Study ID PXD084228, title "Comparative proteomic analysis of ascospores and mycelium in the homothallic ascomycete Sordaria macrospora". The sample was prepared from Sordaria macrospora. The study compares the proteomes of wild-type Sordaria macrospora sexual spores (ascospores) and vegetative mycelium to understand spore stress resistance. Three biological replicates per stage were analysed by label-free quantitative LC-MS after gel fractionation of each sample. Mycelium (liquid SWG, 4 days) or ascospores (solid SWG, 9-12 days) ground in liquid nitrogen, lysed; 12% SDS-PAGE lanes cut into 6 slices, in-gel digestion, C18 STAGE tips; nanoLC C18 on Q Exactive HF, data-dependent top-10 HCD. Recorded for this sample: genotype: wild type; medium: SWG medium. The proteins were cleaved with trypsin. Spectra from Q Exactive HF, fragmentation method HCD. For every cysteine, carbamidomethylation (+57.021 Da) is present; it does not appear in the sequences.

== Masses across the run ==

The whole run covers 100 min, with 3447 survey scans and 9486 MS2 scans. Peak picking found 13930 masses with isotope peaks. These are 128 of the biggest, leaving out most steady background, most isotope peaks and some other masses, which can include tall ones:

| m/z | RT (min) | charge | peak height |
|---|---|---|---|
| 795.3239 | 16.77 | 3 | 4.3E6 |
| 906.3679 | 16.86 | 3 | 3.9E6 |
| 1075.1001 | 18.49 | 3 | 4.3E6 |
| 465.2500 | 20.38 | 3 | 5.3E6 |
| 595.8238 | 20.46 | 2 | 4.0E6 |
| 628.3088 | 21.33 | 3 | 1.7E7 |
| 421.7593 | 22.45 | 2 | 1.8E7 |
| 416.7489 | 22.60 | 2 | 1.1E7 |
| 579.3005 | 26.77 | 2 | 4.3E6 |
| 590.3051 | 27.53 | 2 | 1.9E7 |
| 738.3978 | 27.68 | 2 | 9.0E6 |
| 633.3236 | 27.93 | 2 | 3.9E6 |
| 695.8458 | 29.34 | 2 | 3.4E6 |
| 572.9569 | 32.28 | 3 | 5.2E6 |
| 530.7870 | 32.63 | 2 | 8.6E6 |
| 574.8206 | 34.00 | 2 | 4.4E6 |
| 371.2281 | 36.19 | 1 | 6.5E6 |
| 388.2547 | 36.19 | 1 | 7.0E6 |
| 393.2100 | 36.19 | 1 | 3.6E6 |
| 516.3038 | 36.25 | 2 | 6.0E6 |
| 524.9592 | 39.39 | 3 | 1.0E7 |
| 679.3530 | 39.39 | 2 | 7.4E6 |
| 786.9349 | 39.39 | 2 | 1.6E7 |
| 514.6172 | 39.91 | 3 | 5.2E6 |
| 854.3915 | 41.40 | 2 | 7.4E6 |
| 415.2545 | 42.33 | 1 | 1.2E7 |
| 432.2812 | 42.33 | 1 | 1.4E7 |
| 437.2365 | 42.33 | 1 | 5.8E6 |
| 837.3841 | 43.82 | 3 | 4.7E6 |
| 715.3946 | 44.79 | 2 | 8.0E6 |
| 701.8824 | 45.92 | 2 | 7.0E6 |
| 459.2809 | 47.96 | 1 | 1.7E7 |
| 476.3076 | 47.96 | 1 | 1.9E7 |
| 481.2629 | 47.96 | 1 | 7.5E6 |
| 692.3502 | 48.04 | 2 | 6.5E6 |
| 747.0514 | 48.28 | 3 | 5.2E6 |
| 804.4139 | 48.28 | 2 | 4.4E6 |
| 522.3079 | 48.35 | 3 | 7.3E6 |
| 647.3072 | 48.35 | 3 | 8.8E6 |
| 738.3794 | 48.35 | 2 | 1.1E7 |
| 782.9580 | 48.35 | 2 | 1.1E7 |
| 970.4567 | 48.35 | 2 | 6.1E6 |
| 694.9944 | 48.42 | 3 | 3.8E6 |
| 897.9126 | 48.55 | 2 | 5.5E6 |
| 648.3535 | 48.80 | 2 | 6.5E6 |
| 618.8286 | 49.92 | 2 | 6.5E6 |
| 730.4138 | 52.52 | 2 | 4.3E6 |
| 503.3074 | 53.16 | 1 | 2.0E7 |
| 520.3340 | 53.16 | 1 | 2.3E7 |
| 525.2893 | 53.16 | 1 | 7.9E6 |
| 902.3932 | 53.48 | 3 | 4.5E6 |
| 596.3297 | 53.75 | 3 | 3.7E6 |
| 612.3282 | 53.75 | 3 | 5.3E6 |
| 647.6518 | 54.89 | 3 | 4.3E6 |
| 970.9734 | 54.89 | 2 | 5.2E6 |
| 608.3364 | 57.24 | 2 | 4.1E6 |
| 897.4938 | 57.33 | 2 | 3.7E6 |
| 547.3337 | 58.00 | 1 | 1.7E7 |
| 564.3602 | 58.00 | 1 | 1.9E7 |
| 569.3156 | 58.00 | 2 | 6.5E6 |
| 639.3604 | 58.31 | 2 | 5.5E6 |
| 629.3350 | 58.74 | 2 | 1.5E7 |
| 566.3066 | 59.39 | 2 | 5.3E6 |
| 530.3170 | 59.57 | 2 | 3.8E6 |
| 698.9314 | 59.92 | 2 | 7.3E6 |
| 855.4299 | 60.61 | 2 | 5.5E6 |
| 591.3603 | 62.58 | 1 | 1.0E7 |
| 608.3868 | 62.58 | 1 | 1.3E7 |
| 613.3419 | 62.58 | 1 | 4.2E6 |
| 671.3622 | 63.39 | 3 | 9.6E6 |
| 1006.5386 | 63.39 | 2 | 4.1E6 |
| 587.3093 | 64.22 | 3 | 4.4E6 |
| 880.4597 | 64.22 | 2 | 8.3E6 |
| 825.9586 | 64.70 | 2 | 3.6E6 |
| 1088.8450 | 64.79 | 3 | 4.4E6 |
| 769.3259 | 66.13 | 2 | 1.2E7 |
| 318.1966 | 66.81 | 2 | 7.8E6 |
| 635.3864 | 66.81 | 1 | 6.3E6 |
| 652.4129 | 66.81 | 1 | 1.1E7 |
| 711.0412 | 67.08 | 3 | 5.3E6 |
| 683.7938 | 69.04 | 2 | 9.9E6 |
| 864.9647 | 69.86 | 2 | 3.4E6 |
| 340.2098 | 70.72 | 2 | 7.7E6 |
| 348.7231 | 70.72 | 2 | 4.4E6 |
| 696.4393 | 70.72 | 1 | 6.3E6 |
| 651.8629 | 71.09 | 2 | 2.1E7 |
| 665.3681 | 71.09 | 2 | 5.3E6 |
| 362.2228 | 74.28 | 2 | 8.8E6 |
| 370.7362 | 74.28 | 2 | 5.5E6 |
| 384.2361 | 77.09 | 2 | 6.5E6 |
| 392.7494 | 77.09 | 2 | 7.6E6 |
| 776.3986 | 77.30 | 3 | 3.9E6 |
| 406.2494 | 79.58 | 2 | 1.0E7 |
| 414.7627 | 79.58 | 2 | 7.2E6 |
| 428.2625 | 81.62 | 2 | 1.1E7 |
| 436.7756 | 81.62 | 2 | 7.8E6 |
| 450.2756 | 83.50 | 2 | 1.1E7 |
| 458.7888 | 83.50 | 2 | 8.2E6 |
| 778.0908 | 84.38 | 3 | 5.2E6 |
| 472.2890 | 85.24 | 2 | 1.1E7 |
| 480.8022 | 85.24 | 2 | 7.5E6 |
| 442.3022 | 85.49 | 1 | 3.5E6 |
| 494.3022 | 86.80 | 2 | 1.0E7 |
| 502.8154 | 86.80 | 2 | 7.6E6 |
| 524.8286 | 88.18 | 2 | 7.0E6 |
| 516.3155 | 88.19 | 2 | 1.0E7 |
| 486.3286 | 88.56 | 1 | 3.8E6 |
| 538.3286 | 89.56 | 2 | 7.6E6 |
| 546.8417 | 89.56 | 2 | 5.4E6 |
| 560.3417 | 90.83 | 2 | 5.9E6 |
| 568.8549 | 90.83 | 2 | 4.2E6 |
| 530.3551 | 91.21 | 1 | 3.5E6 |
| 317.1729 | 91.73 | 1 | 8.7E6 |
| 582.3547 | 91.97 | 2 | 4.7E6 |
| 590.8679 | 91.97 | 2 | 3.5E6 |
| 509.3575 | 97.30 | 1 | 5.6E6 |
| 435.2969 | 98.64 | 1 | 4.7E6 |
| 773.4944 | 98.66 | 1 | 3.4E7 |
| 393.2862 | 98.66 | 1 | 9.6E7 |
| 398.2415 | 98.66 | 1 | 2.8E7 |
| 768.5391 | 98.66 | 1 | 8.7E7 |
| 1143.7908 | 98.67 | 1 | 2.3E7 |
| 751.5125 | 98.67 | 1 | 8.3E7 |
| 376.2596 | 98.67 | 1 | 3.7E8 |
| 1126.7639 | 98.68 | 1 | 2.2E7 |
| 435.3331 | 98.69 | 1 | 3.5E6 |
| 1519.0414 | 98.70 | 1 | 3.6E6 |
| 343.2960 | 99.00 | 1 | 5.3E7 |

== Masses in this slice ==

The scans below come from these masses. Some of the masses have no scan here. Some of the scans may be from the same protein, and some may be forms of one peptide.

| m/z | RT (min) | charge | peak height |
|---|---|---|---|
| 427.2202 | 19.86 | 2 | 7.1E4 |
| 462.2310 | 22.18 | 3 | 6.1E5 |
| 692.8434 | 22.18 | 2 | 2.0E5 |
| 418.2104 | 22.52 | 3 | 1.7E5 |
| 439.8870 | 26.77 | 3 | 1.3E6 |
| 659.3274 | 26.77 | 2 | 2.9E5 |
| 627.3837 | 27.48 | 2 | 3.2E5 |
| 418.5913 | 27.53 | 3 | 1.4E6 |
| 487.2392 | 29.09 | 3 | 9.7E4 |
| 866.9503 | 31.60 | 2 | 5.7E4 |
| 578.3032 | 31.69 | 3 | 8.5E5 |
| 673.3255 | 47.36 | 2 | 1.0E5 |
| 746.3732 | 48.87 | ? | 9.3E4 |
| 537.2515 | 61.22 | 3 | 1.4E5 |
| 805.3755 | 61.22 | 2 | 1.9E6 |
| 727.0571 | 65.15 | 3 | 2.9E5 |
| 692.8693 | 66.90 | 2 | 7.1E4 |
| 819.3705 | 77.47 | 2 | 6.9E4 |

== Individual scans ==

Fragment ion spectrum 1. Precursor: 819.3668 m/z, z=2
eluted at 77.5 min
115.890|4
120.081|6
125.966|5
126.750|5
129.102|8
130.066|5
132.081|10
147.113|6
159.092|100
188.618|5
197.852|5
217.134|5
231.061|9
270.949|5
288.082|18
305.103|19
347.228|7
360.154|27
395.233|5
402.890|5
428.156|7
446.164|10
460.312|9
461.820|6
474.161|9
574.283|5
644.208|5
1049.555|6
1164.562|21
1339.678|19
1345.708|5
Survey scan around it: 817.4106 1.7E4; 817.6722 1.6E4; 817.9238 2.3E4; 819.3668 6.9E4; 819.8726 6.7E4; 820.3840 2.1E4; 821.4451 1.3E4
Peak assignments: y1 147.113, y3 347.228, y4 460.312, y9 1049.555, b2 231.061, b3 288.082, b4 474.161, y1-H2O 129.102, y10-NH3++ 574.283, a4 446.164, int. PFD 360.154, Imm-F 120.081, Imm-W 159.092
Shortlist: {"(fo)-SDGWDTEPFDLTVK": "medium, 80%", "S(fo)DGWDTEPFDLTVK": "very low, 5%"}
The site of the modification is ambiguous.

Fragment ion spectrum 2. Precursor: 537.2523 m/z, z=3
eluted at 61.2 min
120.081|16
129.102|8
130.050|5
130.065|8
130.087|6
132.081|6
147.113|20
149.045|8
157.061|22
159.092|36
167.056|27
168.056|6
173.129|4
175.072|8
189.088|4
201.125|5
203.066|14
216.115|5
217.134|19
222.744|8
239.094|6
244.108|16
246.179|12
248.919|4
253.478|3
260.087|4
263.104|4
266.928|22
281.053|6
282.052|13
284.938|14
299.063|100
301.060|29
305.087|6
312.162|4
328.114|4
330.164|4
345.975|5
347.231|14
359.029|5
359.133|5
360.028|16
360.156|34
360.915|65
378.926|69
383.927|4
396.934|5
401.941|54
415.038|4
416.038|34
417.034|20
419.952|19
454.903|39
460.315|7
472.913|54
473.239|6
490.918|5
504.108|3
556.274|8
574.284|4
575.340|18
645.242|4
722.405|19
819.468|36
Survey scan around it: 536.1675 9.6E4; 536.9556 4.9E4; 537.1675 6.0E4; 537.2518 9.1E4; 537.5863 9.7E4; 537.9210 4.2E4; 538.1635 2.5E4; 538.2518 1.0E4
Peak assignments: y1 147.113, y2 246.179, y3 347.231, y4 460.315, y5 575.340, y6 722.405, y7 819.468, b2 203.066, b3 260.087, y1-H2O 129.102, y1-NH3 130.087, y10-NH3++ 574.284, a2 175.072, int. DLT 330.164, int. DGW 359.133, int. PFD 360.156, int. PFDL 473.239, Imm-F 120.081, Imm-W 159.092
Shortlist: {"SDGWDTEPFDLTVK": "high, 99%"}

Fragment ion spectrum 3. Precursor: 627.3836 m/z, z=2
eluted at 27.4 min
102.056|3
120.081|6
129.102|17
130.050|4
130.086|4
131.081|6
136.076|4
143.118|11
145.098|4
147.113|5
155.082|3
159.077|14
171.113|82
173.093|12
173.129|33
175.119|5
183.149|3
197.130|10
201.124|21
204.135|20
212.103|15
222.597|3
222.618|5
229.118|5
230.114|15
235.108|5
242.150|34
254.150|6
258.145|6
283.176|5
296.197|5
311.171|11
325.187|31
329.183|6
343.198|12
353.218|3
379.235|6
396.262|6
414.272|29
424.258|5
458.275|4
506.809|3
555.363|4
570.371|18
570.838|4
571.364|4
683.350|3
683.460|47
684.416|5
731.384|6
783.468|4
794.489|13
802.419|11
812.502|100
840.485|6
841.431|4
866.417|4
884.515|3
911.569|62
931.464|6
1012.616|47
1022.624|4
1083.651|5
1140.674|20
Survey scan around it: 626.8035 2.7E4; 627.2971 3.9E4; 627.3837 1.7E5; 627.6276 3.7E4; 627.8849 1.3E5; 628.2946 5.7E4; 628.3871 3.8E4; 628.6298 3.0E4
Peak assignments: y1 147.113, y2 204.135, y4 414.272, y5 570.371, y6 683.460, y7 812.502, y8 911.569, y9 1012.616, y9++ 506.809, y10 1083.651, y11 1140.674, y11++ 570.838, b2 171.113, b3 242.150, b4 343.198, b8 840.485, y1-H2O 129.102, y1-NH3 130.086, y4-H2O 396.262, y7-H2O 794.489, b4-H2O 325.187, b5-H2O 424.258, a2 143.118, int. AT-CO 145.098, int. AT-H2O 155.082, int. AT 173.093, int. TV-CO 173.129, int. TV 201.124, int. GAT-H2O 212.103, int. VE 229.118, int. GAT 230.114, int. GATV 329.183, Imm-E 102.056
Shortlist: {"LGATVELRPLGK": "high, 99%"}

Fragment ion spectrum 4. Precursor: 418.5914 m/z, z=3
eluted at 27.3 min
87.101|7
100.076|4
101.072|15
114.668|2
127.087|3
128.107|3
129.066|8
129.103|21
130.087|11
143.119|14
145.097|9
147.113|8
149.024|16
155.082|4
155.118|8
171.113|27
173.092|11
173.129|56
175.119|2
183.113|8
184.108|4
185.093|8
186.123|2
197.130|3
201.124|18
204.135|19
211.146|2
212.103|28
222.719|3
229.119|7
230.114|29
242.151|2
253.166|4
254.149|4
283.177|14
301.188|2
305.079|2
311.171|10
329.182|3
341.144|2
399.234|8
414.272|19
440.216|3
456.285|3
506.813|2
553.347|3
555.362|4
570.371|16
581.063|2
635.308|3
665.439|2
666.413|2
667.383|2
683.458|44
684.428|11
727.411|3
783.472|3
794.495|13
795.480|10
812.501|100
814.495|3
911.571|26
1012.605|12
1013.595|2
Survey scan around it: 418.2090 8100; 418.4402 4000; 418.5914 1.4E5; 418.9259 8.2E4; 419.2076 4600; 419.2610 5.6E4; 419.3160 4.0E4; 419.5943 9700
The same neutral mass as scan 3, in a different charge state and at about the same time. The peaks in common include that scan's y1, y2, y4, y5, y6, y7, y8 and y9++.
Peak assignments: y1 147.113, y2 204.135, y4 414.272, y5 570.371, y6 683.458, y7 812.501, y8 911.571, y8++ 456.285, y9++ 506.813, b2 171.113, b3 242.151, y1-H2O 129.103, y1-NH3 130.087, y2-H2O 186.123, y5-NH3 553.347, y7-H2O 794.495, y7-NH3 795.480, a2 143.119, int. GA-CO 101.072, int. GA 129.066, int. AT-CO 145.097, int. AT-H2O 155.082, int. AT 173.092, int. TV-CO 173.129, int. TV-H2O 183.113, int. TV 201.124, int. PL 211.146, int. GAT-H2O 212.103, int. VE 229.119, int. GAT 230.114, int. GATV 329.182, int. ELR 399.234
Shortlist: {"LGATVELRPLGK": "high, 99%"}

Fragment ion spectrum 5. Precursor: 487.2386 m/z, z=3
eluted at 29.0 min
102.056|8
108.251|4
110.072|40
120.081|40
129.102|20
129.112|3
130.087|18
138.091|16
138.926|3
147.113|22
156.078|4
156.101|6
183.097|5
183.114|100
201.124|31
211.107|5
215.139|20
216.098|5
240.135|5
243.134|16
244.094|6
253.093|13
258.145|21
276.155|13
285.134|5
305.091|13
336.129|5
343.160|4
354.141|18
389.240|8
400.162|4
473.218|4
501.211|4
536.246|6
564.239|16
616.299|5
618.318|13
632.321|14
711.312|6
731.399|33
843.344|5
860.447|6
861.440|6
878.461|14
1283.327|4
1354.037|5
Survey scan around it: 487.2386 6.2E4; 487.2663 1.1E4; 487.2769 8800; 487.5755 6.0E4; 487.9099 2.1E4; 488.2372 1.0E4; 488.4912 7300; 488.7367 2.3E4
Peak assignments: y1 147.113, y2 276.155, y3 389.240, y5 632.321, y6 731.399, y7 878.461, y10++ 616.299, b9++ 536.246, y1-H2O 129.102, y1-NH3 130.087, y2-H2O 258.145, y7-H2O 860.447, y7-NH3 861.440, b2-H2O 211.107, b5-H2O 564.239, b6-H2O 711.312, a1 102.056, a2 201.124, int. EL-CO 215.139, int. NE-CO 216.098, int. EL 243.134, int. NE 244.094, int. DH 253.093, int. HF 285.134, int. TDH-H2O 336.129, int. VNE 343.160, int. TDH 354.141, int. DHF 400.162, int. TDHF 501.211, Imm-H 110.072, Imm-F 120.081
Shortlist: {"EVTDHFVNELEK": "fairly high, 90%"}

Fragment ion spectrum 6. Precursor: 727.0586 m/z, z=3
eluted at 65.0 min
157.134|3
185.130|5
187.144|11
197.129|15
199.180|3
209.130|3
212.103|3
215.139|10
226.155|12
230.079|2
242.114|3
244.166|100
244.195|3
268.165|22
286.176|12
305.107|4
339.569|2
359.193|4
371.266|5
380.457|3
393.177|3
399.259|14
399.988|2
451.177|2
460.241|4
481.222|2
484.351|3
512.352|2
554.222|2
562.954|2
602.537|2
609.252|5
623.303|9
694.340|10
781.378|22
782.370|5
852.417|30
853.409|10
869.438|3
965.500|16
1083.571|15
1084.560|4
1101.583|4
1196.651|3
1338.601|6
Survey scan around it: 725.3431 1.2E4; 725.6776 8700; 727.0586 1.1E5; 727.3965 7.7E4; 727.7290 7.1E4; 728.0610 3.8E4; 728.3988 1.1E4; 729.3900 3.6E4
Peak assignments: y2 244.166, y3 359.193, y4 460.241, y5 623.303, y6 694.340, y7 781.378, y8 852.417, y9 965.500, b2 215.139, b3 286.176, b4 399.259, b5 512.352, b11 1101.583, y2-H2O 226.155, b2-H2O 197.129, b3-H2O 268.165, b11-H2O 1083.571, b11-NH3 1084.560, b12-H2O 1196.651, a2 187.144, a4 371.266, a5 484.351, int. AL-CO 157.134, int. AL 185.130, int. ND 230.079, int. ASAY 393.177
Shortlist: {"LTALINDTTGTLIASAYTDPK": "high, 99%"}

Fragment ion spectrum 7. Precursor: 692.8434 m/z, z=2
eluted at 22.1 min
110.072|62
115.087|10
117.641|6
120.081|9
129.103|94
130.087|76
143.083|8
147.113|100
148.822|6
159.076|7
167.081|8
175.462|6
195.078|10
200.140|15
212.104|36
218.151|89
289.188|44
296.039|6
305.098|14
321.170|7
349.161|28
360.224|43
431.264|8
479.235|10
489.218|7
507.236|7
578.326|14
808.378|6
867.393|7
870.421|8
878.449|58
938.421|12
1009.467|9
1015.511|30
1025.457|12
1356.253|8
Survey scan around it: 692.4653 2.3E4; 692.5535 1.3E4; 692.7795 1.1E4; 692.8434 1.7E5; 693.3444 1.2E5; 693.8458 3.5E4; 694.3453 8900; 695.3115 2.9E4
Peak assignments: y1 147.113, y2 218.151, y3 289.188, y4 360.224, y5 431.264, y6 578.326, y8 878.449, y9 1015.511, b2 159.076, b5 507.236, b9 1025.457, y1-H2O 129.103, y1-NH3 130.087, y2-H2O 200.140, b5-H2O 489.218, a5 479.235, int. AA-CO 115.087, int. AA 143.083, int. PN 212.104, int. PNH 349.161, Imm-H 110.072, Imm-F 120.081
Shortlist: {"ASPNHWNFAAAAK": "high, 99%"}

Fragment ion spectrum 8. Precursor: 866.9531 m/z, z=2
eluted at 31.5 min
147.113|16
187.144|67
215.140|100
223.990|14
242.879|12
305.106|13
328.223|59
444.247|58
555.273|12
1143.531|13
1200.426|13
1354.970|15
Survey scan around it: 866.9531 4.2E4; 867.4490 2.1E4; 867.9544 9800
Peak assignments: y1 147.113, y4 444.247, y10 1143.531, b2 215.140, b3 328.223, y5-NH3 555.273, a2 187.144
Shortlist: {"TILVYGHYDVQPAEK": "fairly high, 90%"}

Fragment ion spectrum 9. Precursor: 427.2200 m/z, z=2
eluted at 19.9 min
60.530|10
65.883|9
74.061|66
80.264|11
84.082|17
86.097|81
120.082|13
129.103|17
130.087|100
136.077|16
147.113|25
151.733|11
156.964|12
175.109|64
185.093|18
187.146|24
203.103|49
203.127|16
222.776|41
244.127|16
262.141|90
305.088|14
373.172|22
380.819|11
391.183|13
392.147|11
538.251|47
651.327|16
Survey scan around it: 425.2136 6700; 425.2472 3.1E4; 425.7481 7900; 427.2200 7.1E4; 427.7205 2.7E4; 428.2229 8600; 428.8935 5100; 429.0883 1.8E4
Peak assignments: y1 147.113, y2 262.141, y3 391.183, y4 538.251, b2 203.103, y1-H2O 129.103, y1-NH3 130.087, y2-H2O 244.127, y3-H2O 373.172, b2-H2O 185.093, a1 74.061, a2 175.109, int. FED 392.147, Imm-K-NH3 84.082, Imm-L/I 86.097, Imm-F 120.082
Shortlist: {"TTIFEDK": "high, 99%"}

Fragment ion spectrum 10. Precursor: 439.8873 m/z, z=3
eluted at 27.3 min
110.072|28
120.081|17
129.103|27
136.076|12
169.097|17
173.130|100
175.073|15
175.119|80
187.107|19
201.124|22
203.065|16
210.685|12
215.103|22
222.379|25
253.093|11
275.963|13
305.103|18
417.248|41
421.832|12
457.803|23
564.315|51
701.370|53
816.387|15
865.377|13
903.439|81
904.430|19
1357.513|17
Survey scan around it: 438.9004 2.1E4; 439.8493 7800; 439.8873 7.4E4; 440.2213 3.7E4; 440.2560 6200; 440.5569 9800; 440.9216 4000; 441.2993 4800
Peak assignments: y1 175.119, y3 417.248, y4 564.315, y5 701.370, y6 816.387, y7 903.439, b2 215.103, a2 187.107, int. SL-CO 173.130, int. DS-CO 175.073, int. SL 201.124, int. DS 203.065, int. DH 253.093, Imm-H 110.072, Imm-F 120.081
Shortlist: {"VDSLSDHFIER": "high, 99%"}

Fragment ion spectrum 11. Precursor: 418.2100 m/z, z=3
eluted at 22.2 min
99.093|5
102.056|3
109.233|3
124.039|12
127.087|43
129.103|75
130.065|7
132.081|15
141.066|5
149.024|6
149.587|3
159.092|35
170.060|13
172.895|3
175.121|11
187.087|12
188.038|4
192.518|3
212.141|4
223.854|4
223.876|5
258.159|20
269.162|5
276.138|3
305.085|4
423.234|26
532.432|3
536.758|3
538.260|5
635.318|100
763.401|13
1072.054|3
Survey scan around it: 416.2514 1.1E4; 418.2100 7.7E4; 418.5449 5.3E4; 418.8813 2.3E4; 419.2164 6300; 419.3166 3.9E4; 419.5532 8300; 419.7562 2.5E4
Peak assignments: y1 175.121, y3 423.234, y4 538.260, y5 635.318, y6 763.401, a2 258.159, int. M(ox)K 276.138, Imm-W 159.092
Shortlist: {"VWGM(ox)KPDFTR": "high, 98%"}

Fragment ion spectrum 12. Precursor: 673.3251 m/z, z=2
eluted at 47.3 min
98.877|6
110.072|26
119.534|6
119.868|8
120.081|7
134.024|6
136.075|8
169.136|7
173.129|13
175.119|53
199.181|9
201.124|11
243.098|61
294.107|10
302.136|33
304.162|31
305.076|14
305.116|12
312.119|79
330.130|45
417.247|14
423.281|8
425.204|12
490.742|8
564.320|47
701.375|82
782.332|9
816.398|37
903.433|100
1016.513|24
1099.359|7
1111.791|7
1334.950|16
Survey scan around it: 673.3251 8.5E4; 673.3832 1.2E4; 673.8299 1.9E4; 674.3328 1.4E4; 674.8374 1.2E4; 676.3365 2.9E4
Against scan 10, the neutral mass is about 28.00 Da heavier. Shared peaks include scan 10's y1, y3, y4, y5, y6 and y7. Moved by the same mass: that scan's b2 to 243.098.
Peak assignments: y1 175.119, y2 304.162, y3 417.247, y4 564.320, y5 701.375, y6 816.398, y7 903.433, y8 1016.513, b2 243.098, b3 330.130, b7 782.332, b3-H2O 312.119, b4-H2O 425.204, a3 302.136, int. SL-CO 173.129, int. SL 201.124, Imm-H 110.072, Imm-F 120.081
Shortlist: {"(fo)-VDSLSDHFIER": "fairly high, 90%"}

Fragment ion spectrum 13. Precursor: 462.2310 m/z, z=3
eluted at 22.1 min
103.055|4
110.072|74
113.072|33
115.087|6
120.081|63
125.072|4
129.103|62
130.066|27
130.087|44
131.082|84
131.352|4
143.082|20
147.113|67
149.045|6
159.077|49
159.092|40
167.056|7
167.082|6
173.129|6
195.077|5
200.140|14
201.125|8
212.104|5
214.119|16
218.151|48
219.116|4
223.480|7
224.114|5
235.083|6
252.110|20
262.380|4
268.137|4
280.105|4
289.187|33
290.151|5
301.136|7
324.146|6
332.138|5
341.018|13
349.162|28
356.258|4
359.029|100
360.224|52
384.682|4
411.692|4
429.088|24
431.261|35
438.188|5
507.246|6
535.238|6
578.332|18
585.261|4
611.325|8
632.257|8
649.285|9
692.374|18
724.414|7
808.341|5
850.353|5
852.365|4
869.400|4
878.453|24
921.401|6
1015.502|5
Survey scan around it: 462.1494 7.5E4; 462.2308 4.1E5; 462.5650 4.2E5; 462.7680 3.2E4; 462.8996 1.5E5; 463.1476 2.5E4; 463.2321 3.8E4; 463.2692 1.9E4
The same neutral mass as scan 7, at another charge and at about the same time. The peaks in common include scan 7's y1, y2, y3, y4, y5, y6, y8 and y9.
Peak assignments: y1 147.113, y2 218.151, y3 289.187, y4 360.224, y5 431.261, y6 578.332, y7 692.374, y8 878.453, y9 1015.502, b2 159.077, y1-H2O 129.103, y1-NH3 130.087, y2-H2O 200.140, y2-NH3 201.125, a2 131.082, int. AA-CO 115.087, int. AA 143.082, int. PN 212.104, int. AAA 214.119, int. NH-CO 224.114, int. NH 252.110, int. FAA 290.151, int. HW 324.146, int. PNH 349.162, int. NHW 438.188, int. PNHW 535.238, int. HWNF 585.261, int. PNHWN 649.285, Imm-H 110.072, Imm-F 120.081, Imm-W 159.092
Shortlist: {"ASPNHWNFAAAAK": "high, 99%"}

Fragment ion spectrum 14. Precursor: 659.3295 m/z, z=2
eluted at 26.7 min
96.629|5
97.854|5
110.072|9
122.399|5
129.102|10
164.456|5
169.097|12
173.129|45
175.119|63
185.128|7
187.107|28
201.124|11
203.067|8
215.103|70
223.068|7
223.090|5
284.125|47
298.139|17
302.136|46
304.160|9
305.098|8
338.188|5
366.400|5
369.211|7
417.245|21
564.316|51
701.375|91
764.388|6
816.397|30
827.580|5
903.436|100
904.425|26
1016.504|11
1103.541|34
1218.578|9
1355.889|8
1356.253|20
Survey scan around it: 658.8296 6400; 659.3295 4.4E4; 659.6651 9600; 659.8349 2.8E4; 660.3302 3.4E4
The same neutral mass as scan 10, at another charge. The peaks in common include scan 10's b2, y1, y3, y4, y5, y6 and y7.
Peak assignments: y1 175.119, y2 304.160, y3 417.245, y4 564.316, y5 701.375, y6 816.397, y7 903.436, y8 1016.504, y9 1103.541, y10 1218.578, b2 215.103, b3 302.136, b3-H2O 284.125, a2 187.107, int. SL-CO 173.129, int. SL 201.124, int. DS 203.067, Imm-H 110.072
Shortlist: {"VDSLSDHFIER": "high, 99%"}

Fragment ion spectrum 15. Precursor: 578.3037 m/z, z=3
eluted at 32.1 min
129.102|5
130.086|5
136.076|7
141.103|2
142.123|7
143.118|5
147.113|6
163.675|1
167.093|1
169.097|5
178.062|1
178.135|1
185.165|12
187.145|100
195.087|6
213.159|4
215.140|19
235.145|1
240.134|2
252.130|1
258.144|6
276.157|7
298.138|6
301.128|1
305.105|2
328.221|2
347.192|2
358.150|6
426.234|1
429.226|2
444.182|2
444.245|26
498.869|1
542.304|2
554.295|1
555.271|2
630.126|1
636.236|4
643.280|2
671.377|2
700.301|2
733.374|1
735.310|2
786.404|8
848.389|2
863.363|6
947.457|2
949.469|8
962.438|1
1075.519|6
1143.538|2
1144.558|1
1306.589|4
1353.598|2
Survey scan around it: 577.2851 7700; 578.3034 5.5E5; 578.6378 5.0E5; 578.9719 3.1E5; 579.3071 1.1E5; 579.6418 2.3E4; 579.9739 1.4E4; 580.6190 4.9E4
The same neutral mass as scan 8, at another charge. Shared peaks include that scan's b2, b3, y1, y4 and y10.
Peak assignments: y1 147.113, y2 276.157, y3 347.192, y4 444.245, y6 671.377, y7 786.404, y8 949.469, y10 1143.538, y11 1306.589, b2 215.140, b3 328.221, y1-H2O 129.102, y1-NH3 130.086, y2-H2O 258.144, y4-H2O 426.234, y5-H2O 554.295, y5-NH3 555.271, a2 187.145, int. PA-CO 141.103, int. GH-CO 167.093, int. PA 169.097, int. LV-CO 185.165, int. GH 195.087, int. LV 213.159, int. PAE 298.138, int. HY 301.128, int. YGH 358.150, Imm-Y 136.076
Shortlist: {"TILVYGHYDVQPAEK": "high, 99%"}

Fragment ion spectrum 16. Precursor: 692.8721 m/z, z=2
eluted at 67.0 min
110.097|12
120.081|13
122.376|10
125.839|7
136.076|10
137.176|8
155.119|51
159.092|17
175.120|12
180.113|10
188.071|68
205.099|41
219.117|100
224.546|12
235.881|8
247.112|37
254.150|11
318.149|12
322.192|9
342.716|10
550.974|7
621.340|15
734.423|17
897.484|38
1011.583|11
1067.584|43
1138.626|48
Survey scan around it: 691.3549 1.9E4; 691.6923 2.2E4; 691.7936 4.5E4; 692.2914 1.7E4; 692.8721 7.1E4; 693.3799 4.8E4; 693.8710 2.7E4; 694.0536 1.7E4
Peak assignments: y1 175.120, y2 322.192, y5 621.340, y6 734.423, y7 897.484, y9 1067.584, y10 1138.626, b2 247.112, b3 318.149, b3-CH4SO 254.150, a2 219.117, Imm-F 120.081, Imm-Y 136.076
Shortlist: {"M(ox)VAGLYLGEIFR": "high, 99%"}

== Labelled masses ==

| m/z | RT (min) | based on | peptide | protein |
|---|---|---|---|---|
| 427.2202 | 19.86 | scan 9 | TTIFEDK | Peptidase M20 dimerisation domain-containing protein (A0A8S8ZS56) |
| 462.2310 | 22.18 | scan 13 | ASPNHWNFAAAAK | Peptidase M20 dimerisation domain-containing protein (A0A8S8ZS56) |
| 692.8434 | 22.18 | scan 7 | ASPNHWNFAAAAK | Peptidase M20 dimerisation domain-containing protein (A0A8S8ZS56) |
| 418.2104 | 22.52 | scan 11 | VWGM(ox)KPDFTR | Peptidase M20 dimerisation domain-containing protein (A0A8S8ZS56) |
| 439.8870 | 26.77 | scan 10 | VDSLSDHFIER | Peptidase M20 dimerisation domain-containing protein (A0A8S8ZS56) |
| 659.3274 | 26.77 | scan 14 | VDSLSDHFIER | Peptidase M20 dimerisation domain-containing protein (A0A8S8ZS56) |
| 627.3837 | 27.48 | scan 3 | LGATVELRPLGK | Peptidase M20 dimerisation domain-containing protein (A0A8S8ZS56) |
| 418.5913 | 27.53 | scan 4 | LGATVELRPLGK | Peptidase M20 dimerisation domain-containing protein (A0A8S8ZS56) |
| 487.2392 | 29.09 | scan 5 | EVTDHFVNELEK | Phosphotransferase (A0A8S8ZJH6) |
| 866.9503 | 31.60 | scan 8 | TILVYGHYDVQPAEK | Peptidase M20 dimerisation domain-containing protein (A0A8S8ZS56) |
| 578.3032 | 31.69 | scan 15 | TILVYGHYDVQPAEK | Peptidase M20 dimerisation domain-containing protein (A0A8S8ZS56) |
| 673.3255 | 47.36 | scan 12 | (fo)-VDSLSDHFIER | Peptidase M20 dimerisation domain-containing protein (A0A8S8ZS56) |
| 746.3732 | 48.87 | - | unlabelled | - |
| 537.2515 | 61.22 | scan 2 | SDGWDTEPFDLTVK | Peptidase M20 dimerisation domain-containing protein (A0A8S8ZS56) |
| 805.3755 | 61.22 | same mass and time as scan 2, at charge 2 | SDGWDTEPFDLTVK | Peptidase M20 dimerisation domain-containing protein (A0A8S8ZS56) |
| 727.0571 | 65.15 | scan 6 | LTALINDTTGTLIASAYTDPK | Phosphotransferase (A0A8S8ZJH6) |
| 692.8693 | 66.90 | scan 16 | M(ox)VAGLYLGEIFR | Phosphotransferase (A0A8S8ZJH6) |
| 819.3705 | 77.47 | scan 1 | (fo)-SDGWDTEPFDLTVK (site uncertain) | Peptidase M20 dimerisation domain-containing protein (A0A8S8ZS56) |

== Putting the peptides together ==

- Scans 1, 2, 3, 4, 7, 8, 9, 10, 11, 12, 13, 14 and 15: 7 peptides of Peptidase M20 dimerisation domain-containing protein (SMACR_06937, A0A8S8ZS56). These scans cover residues 69-79, 113-124, 148-176, 351-357, 443-455 and 460-469 of its 533 residues.
- Scans 5, 6 and 16: 3 peptides of Phosphotransferase (SMACR_05818, A0A8S8ZJH6). These scans cover residues 73-84, 236-256 and 332-343 of its 529 residues.